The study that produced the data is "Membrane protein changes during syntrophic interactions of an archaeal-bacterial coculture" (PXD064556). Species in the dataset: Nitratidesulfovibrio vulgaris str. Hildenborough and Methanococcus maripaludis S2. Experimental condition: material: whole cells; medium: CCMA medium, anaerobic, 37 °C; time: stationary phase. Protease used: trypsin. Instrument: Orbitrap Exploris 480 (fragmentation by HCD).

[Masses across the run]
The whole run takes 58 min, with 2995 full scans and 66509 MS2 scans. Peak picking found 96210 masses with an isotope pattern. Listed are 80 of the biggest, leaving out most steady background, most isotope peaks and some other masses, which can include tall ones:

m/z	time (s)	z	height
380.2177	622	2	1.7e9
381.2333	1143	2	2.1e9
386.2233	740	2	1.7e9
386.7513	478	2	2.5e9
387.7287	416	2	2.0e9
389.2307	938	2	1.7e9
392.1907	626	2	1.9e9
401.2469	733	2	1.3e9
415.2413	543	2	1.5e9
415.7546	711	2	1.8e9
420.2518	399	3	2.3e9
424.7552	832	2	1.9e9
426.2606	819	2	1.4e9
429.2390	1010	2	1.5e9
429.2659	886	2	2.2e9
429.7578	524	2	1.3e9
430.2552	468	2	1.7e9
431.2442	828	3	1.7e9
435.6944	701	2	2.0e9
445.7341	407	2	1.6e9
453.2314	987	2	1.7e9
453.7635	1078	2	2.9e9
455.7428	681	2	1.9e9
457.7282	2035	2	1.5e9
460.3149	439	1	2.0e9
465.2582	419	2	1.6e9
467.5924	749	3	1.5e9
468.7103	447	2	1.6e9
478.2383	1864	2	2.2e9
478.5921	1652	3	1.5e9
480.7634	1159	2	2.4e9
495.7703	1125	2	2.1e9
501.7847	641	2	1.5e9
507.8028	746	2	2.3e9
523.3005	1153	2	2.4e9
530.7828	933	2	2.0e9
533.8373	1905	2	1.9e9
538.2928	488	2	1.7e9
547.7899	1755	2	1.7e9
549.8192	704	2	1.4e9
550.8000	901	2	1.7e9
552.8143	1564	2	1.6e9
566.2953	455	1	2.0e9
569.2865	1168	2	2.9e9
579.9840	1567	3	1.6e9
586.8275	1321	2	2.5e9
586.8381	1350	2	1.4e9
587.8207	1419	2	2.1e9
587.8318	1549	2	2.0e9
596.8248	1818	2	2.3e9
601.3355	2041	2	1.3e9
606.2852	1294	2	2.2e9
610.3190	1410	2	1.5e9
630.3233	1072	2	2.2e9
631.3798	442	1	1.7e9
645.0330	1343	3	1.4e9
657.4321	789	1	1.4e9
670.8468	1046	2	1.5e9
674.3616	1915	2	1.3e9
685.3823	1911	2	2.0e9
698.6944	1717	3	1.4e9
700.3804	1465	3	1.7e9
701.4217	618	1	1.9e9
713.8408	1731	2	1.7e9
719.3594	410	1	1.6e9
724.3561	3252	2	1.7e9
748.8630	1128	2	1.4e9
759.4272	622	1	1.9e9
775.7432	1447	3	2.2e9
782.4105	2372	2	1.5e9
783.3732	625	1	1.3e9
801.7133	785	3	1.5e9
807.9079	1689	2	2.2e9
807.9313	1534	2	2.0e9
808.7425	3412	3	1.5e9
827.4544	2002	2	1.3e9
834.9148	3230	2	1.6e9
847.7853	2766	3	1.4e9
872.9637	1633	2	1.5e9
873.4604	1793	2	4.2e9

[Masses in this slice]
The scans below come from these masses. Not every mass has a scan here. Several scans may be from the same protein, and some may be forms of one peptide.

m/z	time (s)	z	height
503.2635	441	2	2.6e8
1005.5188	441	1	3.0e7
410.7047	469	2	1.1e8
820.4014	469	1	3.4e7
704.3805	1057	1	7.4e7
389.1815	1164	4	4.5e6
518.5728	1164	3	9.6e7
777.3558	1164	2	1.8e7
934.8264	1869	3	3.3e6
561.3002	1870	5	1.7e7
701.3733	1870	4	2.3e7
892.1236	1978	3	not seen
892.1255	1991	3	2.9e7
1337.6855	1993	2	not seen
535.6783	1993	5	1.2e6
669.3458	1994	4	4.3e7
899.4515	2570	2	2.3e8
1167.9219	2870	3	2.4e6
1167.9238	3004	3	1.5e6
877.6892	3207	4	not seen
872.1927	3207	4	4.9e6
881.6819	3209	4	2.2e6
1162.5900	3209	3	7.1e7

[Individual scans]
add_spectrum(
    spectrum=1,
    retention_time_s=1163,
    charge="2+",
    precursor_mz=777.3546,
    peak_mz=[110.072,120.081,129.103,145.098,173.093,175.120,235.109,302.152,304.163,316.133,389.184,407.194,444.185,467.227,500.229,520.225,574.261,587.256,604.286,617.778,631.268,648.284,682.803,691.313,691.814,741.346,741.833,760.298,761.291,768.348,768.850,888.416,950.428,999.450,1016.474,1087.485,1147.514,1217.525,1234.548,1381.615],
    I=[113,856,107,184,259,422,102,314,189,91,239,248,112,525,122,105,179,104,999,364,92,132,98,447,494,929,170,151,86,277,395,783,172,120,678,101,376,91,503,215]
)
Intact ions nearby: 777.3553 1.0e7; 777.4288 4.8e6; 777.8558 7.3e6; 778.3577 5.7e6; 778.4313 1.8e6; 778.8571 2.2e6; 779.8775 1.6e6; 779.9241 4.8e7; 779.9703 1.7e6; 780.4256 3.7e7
Likeliest peptide: ATFSMQFHHYER - 99%
From: Elongation factor G (fusA, Q72CI3, Nitratidesulfovibrio vulgaris)
Fragment assignments: 110.07 H immonium, 120.08 F immonium, 145.10 a2, 173.09 b2, 175.12 y1, 235.11 int. FS, 302.15 b3-H2O, 304.16 y2, 389.18 b4-H2O, 407.19 b4, 467.23 y3, 500.23 y7-NH3(2+), 520.23 b5-H2O, 574.26 y8(2+), 587.26 y4-NH3, 604.29 y4, 617.78 y9(2+), 648.28 b6-H2O, 682.80 y10-NH3(2+), 691.31 y10(2+), 691.81 y10(2+) isotope, 741.35 y5, 741.83 y11(2+), 768.35 parent-H2O(2+), 768.85 parent-H2O(2+) isotope, 888.42 y6, 950.43 b8, 999.45 y7-NH3, 1016.47 y7, 1087.49 b9, 1147.51 y8, 1217.53 y9-NH3, 1234.55 y9, 1381.62 y10

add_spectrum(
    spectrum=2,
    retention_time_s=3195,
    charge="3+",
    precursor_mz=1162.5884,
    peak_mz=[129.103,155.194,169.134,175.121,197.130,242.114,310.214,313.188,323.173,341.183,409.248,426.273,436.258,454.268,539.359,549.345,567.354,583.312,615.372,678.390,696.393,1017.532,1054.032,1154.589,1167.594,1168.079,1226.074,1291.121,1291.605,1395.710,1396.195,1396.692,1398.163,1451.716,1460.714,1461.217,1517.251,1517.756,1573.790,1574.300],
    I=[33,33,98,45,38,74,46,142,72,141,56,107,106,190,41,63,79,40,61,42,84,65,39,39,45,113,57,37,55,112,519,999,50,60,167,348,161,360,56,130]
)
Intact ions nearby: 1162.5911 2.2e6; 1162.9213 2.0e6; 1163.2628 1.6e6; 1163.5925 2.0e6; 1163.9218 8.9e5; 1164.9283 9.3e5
Likeliest peptide: SGPVLLEPIMDVEVVTPDEYLGDVMGDLNGRR - 90%
From: Elongation factor G (fusA, Q72CI3, Nitratidesulfovibrio vulgaris)
Fragment assignments: 175.12 y1, 242.11 b3, 310.21 int. PVL, 313.19 a4, 323.17 b4-H2O, 341.18 b4, 426.27 a5, 436.26 b5-H2O, 454.27 b5, 539.36 a6, 549.35 b6-H2O, 567.35 b6, 615.37 y5, 678.39 b7-H2O, 696.39 b7, 1017.53 y9

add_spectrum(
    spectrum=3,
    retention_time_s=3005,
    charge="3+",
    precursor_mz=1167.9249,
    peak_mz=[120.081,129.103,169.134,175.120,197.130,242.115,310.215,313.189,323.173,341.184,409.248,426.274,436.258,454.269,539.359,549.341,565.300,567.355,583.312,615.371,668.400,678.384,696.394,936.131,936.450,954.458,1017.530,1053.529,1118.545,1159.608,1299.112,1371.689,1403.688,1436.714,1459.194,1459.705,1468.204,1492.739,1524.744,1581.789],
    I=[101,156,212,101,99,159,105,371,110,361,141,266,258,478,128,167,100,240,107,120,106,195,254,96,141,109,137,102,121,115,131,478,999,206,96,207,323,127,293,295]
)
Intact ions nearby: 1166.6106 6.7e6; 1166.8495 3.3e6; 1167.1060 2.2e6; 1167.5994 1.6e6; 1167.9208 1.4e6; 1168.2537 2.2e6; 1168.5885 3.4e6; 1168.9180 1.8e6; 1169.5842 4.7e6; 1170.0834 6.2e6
Relative to scan 2, the neutral mass is about 16.01 Da heavier. The peaks in common include that scan's b3, b4, b5, b6, b7, y1, y5 and y9.
Likeliest peptide: SGPVLLEPIM(+15.99)DVEVVTPDEYLGDVMGDLNGRR - 90%
From: Elongation factor G (fusA, Q72CI3, Nitratidesulfovibrio vulgaris)
Fragment assignments: 169.13 int. PV-CO, 175.12 y1, 197.13 int. PV, 242.12 b3, 310.22 int. PVL, 313.19 a4, 323.17 b4-H2O, 341.18 b4, 426.27 a5, 436.26 b5-H2O, 454.27 b5, 539.36 a6, 549.34 b6-H2O, 567.36 b6, 615.37 y5, 668.40 a7, 678.38 b7-H2O, 696.39 b7, 954.46 y17(2+), 1017.53 y9, 1053.53 y19(2+), 1371.69 y25-CH4SO(2+), 1403.69 y25(2+), 1459.19 y26-H2O(2+), 1459.71 y26-NH3(2+), 1468.20 y26(2+), 1492.74 y27-CH4SO(2+), 1524.74 y27(2+)

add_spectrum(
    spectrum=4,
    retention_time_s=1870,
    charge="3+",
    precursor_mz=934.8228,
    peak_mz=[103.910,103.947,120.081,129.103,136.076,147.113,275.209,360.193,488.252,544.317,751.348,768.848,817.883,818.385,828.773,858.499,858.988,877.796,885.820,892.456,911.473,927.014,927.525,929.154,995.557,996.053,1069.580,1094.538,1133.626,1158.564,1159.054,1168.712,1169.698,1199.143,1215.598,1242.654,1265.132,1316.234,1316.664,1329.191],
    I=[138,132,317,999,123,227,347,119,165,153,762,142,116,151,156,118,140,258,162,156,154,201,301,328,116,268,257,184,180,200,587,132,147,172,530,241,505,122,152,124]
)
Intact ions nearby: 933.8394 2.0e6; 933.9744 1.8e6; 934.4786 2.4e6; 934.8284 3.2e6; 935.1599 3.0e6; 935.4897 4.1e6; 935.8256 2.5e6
Likeliest peptide: ATFSMQFHHYERVPAALAEELVKK - 90%
From: Elongation factor G (fusA, Q72CI3, Nitratidesulfovibrio vulgaris)
Fragment assignments: 120.08 F immonium, 129.10 y1-H2O, 136.08 Y immonium, 147.11 y1, 275.21 y2, 817.88 b13(2+), 818.39 b13(2+) isotope, 858.50 y15(2+), 927.01 y16(2+), 929.15 parent-NH3(3+), 995.56 y17(2+), 996.05 y17(2+) isotope, 1158.56 b20(2+), 1168.71 y11

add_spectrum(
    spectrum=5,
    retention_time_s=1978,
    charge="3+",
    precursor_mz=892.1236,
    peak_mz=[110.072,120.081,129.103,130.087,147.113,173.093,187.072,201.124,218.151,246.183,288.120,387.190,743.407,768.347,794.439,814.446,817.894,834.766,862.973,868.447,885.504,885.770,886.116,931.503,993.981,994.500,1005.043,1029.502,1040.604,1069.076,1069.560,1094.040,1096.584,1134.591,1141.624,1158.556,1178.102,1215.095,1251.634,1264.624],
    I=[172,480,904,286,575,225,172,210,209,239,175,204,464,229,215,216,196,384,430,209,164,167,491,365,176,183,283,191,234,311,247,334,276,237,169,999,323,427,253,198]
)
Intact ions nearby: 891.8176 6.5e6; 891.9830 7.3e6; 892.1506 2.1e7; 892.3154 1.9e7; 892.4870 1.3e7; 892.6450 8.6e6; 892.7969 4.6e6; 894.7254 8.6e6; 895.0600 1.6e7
Relative to scan 4, the neutral mass is about 128.10 Da lighter. The peaks in common include that scan's b13(2+), b20(2+) and y1. Shifted by that mass, divided by the ion's charge: scan 4's y11 to 1040.60 (y10 here), y15(2+) to 794.44 (y14(2+) here), y16(2+) to 862.97 (y15(2+) here), y17(2+) to 931.50 (y16(2+) here).
Likeliest peptide: ATFSMQFHHYERVPAALAEELVK - 99%
From: Elongation factor G (fusA, Q72CI3, Nitratidesulfovibrio vulgaris)
Fragment assignments: 110.07 H immonium, 120.08 F immonium, 129.10 y1-H2O, 130.09 y1-NH3, 147.11 y1, 173.09 b2, 246.18 y2, 768.35 b12(2+), 794.44 y14(2+), 817.89 b13(2+), 834.77 y21(3+), 862.97 y15(2+), 868.45 y22(3+), 886.12 parent-H2O(3+), 931.50 y16(2+), 993.98 b17(2+), 1005.04 y17(2+), 1029.50 b18(2+), 1040.60 y10, 1069.08 y18(2+), 1094.04 b19(2+), 1134.59 y19(2+), 1158.56 b20(2+), 1178.10 y20(2+), 1215.10 b21(2+), 1251.63 y21(2+), 1264.62 b22(2+)

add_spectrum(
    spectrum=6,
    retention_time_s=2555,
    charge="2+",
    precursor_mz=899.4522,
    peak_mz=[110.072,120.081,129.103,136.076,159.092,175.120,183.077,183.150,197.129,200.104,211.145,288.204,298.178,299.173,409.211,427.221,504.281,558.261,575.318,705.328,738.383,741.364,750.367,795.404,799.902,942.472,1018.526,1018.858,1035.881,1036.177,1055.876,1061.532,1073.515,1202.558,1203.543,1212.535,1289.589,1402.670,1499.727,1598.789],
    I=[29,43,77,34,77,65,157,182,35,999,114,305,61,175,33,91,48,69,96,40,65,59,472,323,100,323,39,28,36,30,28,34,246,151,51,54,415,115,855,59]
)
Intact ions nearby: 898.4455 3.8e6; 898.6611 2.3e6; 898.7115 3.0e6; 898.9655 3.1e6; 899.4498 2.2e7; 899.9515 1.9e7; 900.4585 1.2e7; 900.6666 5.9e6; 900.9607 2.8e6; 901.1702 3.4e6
Likeliest peptide: AQVPLSEMFGYATDLR - 99%
From: Elongation factor G (fusA, Q72CI3, Nitratidesulfovibrio vulgaris)
Fragment assignments: 120.08 F immonium, 136.08 Y immonium, 175.12 y1, 183.08 b2-NH3, 183.15 int. PL-CO, 197.13 int. VP, 200.10 b2, 211.15 int. PL, 288.20 y2, 298.18 int. PLS, 299.17 b3, 427.22 int. PLSE, 504.28 y4, 558.26 int. PLSEM, 575.32 y5, 705.33 int. PLSEMF, 738.38 y6, 741.36 y13-H2O(2+), 750.37 y13(2+), 795.40 y7, 799.90 y14(2+), 942.47 y8, 1073.52 y9, 1202.56 y10, 1289.59 y11, 1402.67 y12, 1499.73 y13, 1598.79 y14

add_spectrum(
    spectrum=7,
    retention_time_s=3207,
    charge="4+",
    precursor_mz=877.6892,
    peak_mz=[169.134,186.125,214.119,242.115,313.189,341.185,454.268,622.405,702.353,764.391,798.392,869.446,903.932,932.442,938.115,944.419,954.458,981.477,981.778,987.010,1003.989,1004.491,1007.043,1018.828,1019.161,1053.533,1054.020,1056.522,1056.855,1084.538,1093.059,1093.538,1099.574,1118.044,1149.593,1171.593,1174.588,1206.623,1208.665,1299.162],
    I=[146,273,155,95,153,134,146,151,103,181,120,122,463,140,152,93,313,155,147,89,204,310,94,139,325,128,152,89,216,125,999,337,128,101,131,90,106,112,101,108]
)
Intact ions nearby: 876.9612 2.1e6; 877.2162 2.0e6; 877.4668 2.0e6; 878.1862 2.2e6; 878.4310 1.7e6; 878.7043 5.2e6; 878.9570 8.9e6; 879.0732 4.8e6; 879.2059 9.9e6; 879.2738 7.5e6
Likeliest peptide: SGPVLLEPIMDVEVVTPDEYLGDVMGDLNGRR with a sodium ion in place of a proton (+21.982 Da); the site is not settled - 40%
From: Elongation factor G (fusA, Q72CI3, Nitratidesulfovibrio vulgaris), if the peptide is right
Fragment assignments: 214.12 a3, 242.12 b3, 313.19 a4, 341.19 b4, 454.27 b5, 903.93 y16(2+), 954.46 y17(2+), 1003.99 y18(2+), 1004.49 y18(2+) isotope, 1018.83 y27(3+), 1019.16 y27(3+) isotope, 1053.53 y19(2+), 1056.52 y28(3+), 1056.86 y28(3+) isotope, 1118.04 y20(2+), 1174.59 b11

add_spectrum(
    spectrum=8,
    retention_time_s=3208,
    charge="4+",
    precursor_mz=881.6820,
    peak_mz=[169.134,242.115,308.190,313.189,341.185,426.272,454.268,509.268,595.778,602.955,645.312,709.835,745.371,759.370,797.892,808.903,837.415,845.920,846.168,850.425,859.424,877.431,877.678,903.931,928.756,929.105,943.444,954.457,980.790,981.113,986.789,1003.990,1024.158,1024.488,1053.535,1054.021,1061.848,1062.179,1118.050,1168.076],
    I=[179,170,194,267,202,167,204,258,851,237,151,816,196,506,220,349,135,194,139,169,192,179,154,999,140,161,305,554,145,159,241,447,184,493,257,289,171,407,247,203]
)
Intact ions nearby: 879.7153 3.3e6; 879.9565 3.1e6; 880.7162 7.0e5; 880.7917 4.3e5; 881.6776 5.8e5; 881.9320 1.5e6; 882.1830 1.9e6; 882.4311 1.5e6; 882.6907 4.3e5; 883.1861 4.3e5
Likeliest peptide: SGPVLLEPIMDVEVVTPDEYLGDVMGDLNGRR and a potassium ion in place of a proton (+37.956 Da), position not fixed by the fragments - 40%
From: Elongation factor G (fusA, Q72CI3, Nitratidesulfovibrio vulgaris), if the peptide is right
Fragment assignments: 242.12 b3, 308.19 y5(2+), 313.19 a4, 341.19 b4, 426.27 a5, 454.27 b5, 509.27 y9(2+), 602.96 y16(3+), 797.89 y14(2+), 877.43 parent-NH3(4+), 877.68 parent-NH3(4+) isotope, 903.93 y16(2+), 954.46 y17(2+), 1003.99 y18(2+), 1024.16 y27(3+), 1024.49 y27(3+) isotope, 1061.85 y28(3+), 1062.18 y28(3+) isotope, 1118.05 y20(2+)

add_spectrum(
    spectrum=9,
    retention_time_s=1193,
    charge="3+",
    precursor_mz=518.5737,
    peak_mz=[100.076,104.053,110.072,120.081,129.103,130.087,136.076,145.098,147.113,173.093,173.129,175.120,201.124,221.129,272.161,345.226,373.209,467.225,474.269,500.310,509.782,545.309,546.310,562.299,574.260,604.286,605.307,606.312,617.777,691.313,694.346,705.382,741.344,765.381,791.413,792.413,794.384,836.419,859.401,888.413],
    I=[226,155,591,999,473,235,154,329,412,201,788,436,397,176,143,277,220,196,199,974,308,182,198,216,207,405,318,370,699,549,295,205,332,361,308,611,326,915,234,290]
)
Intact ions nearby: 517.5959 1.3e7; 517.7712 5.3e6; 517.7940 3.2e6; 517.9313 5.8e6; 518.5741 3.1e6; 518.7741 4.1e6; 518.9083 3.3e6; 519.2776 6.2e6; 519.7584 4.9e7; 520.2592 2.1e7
The same neutral mass as scan 1, in a different charge state. Recurring here: scan 1's y1, y3, y4, y5, y6, y8(2+), y9(2+) and y10(2+).
Likeliest peptide: ATFSMQFHHYER - 99%
From: Elongation factor G (fusA, Q72CI3, Nitratidesulfovibrio vulgaris)
Fragment assignments: 104.05 M immonium, 110.07 H immonium, 120.08 F immonium, 136.08 Y immonium, 145.10 a2, 173.09 b2, 175.12 y1, 467.23 y3, 574.26 y8(2+), 604.29 y4, 617.78 y9(2+), 691.31 y10(2+), 741.34 y5, 888.41 y6
Probable second peptide in the scan: SLAASFSPEK (2+), giving 147.11 y1, 201.12 b2, 272.16 b3, 373.21 y3, 694.35 y6, 765.38 y7, 836.42 y8

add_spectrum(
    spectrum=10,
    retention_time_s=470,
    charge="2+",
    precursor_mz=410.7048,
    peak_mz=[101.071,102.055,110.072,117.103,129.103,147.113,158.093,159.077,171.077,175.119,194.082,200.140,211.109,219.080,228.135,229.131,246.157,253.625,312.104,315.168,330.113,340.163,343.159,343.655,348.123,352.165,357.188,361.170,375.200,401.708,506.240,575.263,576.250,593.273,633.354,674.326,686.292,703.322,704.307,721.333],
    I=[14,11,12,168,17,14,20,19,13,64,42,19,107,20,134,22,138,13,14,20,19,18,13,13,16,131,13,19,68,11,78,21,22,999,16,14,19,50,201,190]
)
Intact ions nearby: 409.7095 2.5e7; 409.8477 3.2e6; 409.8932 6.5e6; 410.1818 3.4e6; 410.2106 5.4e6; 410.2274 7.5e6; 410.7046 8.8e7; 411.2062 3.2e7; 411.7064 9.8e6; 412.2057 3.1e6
Likeliest peptide: VQSMEAR - 99%
From: Elongation factor G (fusA, Q72CI3, Nitratidesulfovibrio vulgaris)
Fragment assignments: 101.07 Q immonium, 102.06 E immonium, 158.09 y1-NH3, 175.12 y1, 200.14 a2, 211.11 b2-NH3, 219.08 int. SM, 228.14 b2, 229.13 y2-NH3, 246.16 y2, 253.63 y4(2+), 315.17 b3, 330.11 int. SME-H2O, 348.12 int. SME, 352.17 y6-H2O(2+), 357.19 y3-H2O, 361.17 y6(2+), 375.20 y3, 506.24 y4, 575.26 y5-H2O, 576.25 y5-NH3, 593.27 y5, 703.32 y6-H2O, 704.31 y6-NH3, 721.33 y6

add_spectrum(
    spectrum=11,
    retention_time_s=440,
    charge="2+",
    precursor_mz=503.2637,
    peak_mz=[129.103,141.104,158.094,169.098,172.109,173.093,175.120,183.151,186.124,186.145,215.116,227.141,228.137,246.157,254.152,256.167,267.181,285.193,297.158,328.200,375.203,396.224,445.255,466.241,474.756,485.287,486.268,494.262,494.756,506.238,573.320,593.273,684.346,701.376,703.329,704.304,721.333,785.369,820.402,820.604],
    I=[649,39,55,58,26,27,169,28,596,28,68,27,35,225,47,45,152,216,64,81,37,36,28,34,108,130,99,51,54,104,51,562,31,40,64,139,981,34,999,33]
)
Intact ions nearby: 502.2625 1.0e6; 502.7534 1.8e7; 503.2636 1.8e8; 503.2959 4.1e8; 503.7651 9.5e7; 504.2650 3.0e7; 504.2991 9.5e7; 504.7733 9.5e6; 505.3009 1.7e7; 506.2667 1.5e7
Against scan 10, the neutral mass is about 185.12 Da heavier. The peaks in common include that scan's y1, y2, y3, y4, y5 and y6.
Likeliest peptide: GKVQSMEAR - 99%
From: Elongation factor G (fusA, Q72CI3, Nitratidesulfovibrio vulgaris)
Fragment assignments: 158.09 y1-NH3, 169.10 b2-NH3, 175.12 y1, 186.12 b2, 228.14 int. VQ, 246.16 y2, 267.18 b3-H2O, 285.19 b3, 375.20 y3, 396.22 b4-NH3, 466.24 y8-NH3(2+), 474.76 y8(2+), 494.26 parent-H2O(2+), 506.24 y4, 593.27 y5, 704.30 y6-NH3, 721.33 y6, 820.40 y7

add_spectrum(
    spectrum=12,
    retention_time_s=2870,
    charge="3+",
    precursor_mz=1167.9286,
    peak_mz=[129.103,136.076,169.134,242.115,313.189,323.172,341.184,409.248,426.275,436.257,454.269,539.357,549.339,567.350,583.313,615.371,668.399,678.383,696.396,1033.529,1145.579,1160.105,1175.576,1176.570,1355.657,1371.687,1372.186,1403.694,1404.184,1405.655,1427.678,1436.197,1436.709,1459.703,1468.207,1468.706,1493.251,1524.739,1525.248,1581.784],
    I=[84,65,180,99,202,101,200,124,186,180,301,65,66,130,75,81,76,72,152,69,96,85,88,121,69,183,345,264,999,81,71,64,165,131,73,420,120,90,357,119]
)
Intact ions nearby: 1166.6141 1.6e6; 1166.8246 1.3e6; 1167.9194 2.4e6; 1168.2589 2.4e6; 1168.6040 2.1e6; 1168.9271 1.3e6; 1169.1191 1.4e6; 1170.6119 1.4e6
Same precursor as scan 3, but 2 min earlier. A modification may sit on another residue here, which would move the fragments between the two sites. Recurring here: scan 3's b3, b4, b5, b6, b7, y5, y26(2+) and y27(2+).
Likeliest peptide: SGPVLLEPIMDVEVVTPDEYLGDVM(+15.99)GDLNGRR - 90%
From: Elongation factor G (fusA, Q72CI3, Nitratidesulfovibrio vulgaris)
Fragment assignments: 136.08 Y immonium, 242.12 b3, 313.19 a4, 323.17 b4-H2O, 341.18 b4, 426.28 a5, 436.26 b5-H2O, 454.27 b5, 539.36 a6, 549.34 b6-H2O, 567.35 b6, 615.37 y5, 668.40 a7, 678.38 b7-H2O, 696.40 b7, 1033.53 y9, 1175.58 y21(2+), 1436.20 y26-CH4SO(2+), 1436.71 y26-CH4SO(2+) isotope, 1468.21 y26(2+), 1524.74 y27(2+)

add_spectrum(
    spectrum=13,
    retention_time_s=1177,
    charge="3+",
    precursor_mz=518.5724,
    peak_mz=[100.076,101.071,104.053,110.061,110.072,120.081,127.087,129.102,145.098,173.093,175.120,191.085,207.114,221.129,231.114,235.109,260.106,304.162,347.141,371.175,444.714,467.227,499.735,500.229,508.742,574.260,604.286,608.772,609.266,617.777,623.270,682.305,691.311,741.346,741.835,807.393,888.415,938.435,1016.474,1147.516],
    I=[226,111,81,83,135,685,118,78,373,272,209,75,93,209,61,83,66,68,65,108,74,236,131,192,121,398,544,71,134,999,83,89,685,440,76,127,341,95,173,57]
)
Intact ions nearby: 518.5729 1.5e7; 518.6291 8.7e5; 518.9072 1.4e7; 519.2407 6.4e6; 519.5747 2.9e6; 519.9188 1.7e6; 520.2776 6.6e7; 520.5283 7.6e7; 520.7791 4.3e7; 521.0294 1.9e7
The same neutral mass as scan 1, in a different charge state and at about the same time. The peaks in common include scan 1's y5, y6, y7, y8, y8(2+), y9(2+), y10(2+) and y11(2+).
Likeliest peptide: ATFSMQFHHYER - 99%
From: Elongation factor G (fusA, Q72CI3, Nitratidesulfovibrio vulgaris)
Fragment assignments: 101.07 Q immonium, 104.05 M immonium, 110.07 H immonium, 120.08 F immonium, 145.10 a2, 173.09 b2, 175.12 y1, 207.11 int. FS-CO, 235.11 int. FS, 260.11 int. MQ, 304.16 y2, 347.14 int. SMQ, 371.18 y5(2+), 444.71 y6(2+), 467.23 y3, 499.74 y7-H2O(2+), 500.23 y7-NH3(2+), 508.74 y7(2+), 574.26 y8(2+), 604.29 y4, 608.77 y9-H2O(2+), 609.27 y9-NH3(2+), 617.78 y9(2+), 682.31 y10-H2O(2+), 691.31 y10(2+), 741.35 y5, 741.84 y11(2+), 888.42 y6, 1016.47 y7, 1147.52 y8

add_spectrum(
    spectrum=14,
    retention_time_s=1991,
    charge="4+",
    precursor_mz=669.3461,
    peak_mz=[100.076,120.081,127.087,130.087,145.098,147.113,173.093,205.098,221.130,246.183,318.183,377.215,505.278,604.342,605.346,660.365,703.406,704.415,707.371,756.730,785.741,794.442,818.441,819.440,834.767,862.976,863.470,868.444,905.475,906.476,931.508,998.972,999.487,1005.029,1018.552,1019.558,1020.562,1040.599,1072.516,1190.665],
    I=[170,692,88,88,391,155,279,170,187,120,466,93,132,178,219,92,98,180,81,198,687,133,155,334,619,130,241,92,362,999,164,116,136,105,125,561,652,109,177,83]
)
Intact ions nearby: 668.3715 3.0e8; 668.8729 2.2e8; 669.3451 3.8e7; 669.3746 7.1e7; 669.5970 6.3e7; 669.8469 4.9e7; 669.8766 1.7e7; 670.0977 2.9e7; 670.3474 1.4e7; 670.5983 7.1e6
The same neutral mass as scan 5, in a different charge state and at about the same time. The peaks in common include scan 5's y2, y10, y14(2+), y15(2+), y16(2+), y17(2+), y21(3+) and y22(3+).
Likeliest peptide: ATFSMQFHHYERVPAALAEELVK - 99%
From: Elongation factor G (fusA, Q72CI3, Nitratidesulfovibrio vulgaris)
Fragment assignments: 120.08 F immonium, 130.09 y1-NH3, 145.10 a2, 147.11 y1, 173.09 b2, 246.18 y2, 756.73 y19(3+), 785.74 y20(3+), 794.44 y14(2+), 834.77 y21(3+), 862.98 y15(2+), 868.44 y22(3+), 931.51 y16(2+), 1005.03 y17(2+), 1040.60 y10
Probable second peptide in the scan: FGILSDVVQTTR (2+), giving 205.10 b2, 318.18 b3, 377.22 y3, 505.28 y4, 604.34 y5, 818.44 y7, 905.48 y8, 1018.55 y9

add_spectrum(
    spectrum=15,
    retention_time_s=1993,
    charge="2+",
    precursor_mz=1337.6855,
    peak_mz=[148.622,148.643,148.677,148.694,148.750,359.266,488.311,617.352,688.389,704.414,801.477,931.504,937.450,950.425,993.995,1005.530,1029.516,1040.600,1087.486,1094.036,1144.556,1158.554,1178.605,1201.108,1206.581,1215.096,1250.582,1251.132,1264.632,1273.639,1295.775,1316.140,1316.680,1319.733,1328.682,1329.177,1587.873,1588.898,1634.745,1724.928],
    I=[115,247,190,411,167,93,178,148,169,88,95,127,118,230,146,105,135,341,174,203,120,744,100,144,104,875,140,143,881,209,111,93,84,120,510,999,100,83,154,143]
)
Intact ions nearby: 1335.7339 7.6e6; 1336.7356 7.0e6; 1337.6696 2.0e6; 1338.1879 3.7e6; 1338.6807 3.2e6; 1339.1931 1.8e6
Same neutral mass as scan 5, in a different charge state and at about the same time. The peaks in common include that scan's b17(2+), b18(2+), b19(2+), b20(2+), b21(2+), b22(2+), y10 and y16(2+).
Likeliest peptide: ATFSMQFHHYERVPAALAEELVK - 99%
From: Elongation factor G (fusA, Q72CI3, Nitratidesulfovibrio vulgaris)
Fragment assignments: 359.27 y3, 488.31 y4, 617.35 y5, 688.39 y6, 801.48 y7, 931.50 y16(2+), 937.45 b16(2+), 950.43 b8, 994.00 b17(2+), 1029.52 b18(2+), 1040.60 y10, 1087.49 b9, 1094.04 b19(2+), 1158.55 b20(2+), 1206.58 b21-NH3(2+), 1215.10 b21(2+), 1264.63 b22(2+), 1295.78 y12, 1328.68 parent-H2O(2+), 1329.18 parent-NH3(2+), 1587.87 y14, 1634.75 b13, 1724.93 y15

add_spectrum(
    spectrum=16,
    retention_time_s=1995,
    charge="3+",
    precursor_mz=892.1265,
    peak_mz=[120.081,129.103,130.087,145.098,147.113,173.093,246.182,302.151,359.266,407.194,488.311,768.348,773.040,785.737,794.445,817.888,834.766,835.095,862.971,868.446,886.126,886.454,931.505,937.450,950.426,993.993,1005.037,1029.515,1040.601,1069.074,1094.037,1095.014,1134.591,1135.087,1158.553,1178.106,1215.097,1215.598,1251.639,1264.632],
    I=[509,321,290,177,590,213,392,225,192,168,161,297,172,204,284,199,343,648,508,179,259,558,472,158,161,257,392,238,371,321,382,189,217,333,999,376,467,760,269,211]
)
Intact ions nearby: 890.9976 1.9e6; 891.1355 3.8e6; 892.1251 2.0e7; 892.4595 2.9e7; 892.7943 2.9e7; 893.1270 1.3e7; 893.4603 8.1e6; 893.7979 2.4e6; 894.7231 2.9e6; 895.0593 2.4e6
Same neutral mass as scan 15, in a different charge state and at about the same time. Recurring here: that scan's b19(2+), b20(2+), b21(2+), b22(2+), y3, y4, y10 and y16(2+).
Likeliest peptide: ATFSMQFHHYERVPAALAEELVK - 99%
From: Elongation factor G (fusA, Q72CI3, Nitratidesulfovibrio vulgaris)
Fragment assignments: 120.08 F immonium, 129.10 y1-H2O, 130.09 y1-NH3, 145.10 a2, 147.11 y1, 173.09 b2, 246.18 y2, 302.15 b3-H2O, 359.27 y3, 407.19 b4, 488.31 y4, 768.35 b12(2+), 785.74 y20(3+), 794.45 y14(2+), 817.89 b13(2+), 834.77 y21(3+), 835.10 y21(3+) isotope, 862.97 y15(2+), 868.45 y22(3+), 886.13 parent-H2O(3+), 886.45 parent-NH3(3+), 931.51 y16(2+), 937.45 b16(2+), 950.43 b8, 993.99 b17(2+), 1005.04 y17(2+), 1029.52 b18(2+), 1040.60 y10, 1069.07 y18(2+), 1094.04 b19(2+), 1134.59 y19(2+), 1135.09 y19(2+) isotope, 1158.55 b20(2+), 1178.11 y20(2+), 1215.10 b21(2+), 1215.60 b21(2+) isotope, 1251.64 y21(2+), 1264.63 b22(2+)

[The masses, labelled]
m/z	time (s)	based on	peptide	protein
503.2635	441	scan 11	GKVQSMEAR	fusA
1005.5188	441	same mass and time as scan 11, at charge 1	GKVQSMEAR	fusA
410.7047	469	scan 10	VQSMEAR	fusA
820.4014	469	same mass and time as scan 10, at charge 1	VQSMEAR	fusA
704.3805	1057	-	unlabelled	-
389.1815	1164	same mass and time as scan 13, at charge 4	ATFSMQFHHYER	fusA
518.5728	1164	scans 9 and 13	ATFSMQFHHYER	fusA
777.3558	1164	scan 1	ATFSMQFHHYER	fusA
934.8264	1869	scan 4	ATFSMQFHHYERVPAALAEELVKK	fusA
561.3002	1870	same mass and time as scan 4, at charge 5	ATFSMQFHHYERVPAALAEELVKK	fusA
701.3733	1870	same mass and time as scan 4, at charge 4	ATFSMQFHHYERVPAALAEELVKK	fusA
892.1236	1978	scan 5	ATFSMQFHHYERVPAALAEELVK	fusA
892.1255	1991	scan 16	ATFSMQFHHYERVPAALAEELVK	fusA
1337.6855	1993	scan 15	ATFSMQFHHYERVPAALAEELVK	fusA
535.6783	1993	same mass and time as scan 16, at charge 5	ATFSMQFHHYERVPAALAEELVK	fusA
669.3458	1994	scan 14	ATFSMQFHHYERVPAALAEELVK	fusA
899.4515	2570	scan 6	AQVPLSEMFGYATDLR	fusA
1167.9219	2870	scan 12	SGPVLLEPIMDVEVVTPDEYLGDVM(+15.99)GDLNGRR	fusA
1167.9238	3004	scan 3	SGPVLLEPIM(+15.99)DVEVVTPDEYLGDVMGDLNGRR	fusA
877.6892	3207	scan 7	SGPVLLEPIMDVEVVTPDEYLGDVMGDLNGRR plus a sodium ion in place of a proton (+21.982 Da), site not determined (only a guess)	fusA, if the peptide is right
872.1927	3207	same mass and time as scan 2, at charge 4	SGPVLLEPIMDVEVVTPDEYLGDVMGDLNGRR	fusA
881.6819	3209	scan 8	SGPVLLEPIMDVEVVTPDEYLGDVMGDLNGRR with a potassium ion in place of a proton (+37.956 Da); the site is not settled (only a guess)	fusA, if the peptide is right
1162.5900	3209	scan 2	SGPVLLEPIMDVEVVTPDEYLGDVMGDLNGRR	fusA

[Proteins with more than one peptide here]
- Scans 1, 2, 3, 4, 5, 6, 9, 10, 11, 12, 13, 14, 15 and 16: 7 peptides of Elongation factor G (fusA, Q72CI3, Nitratidesulfovibrio vulgaris). These scans cover residues 596-636, 644-659 and 666-689 of its 691 residues. Scans 7 and 8 may belong here too.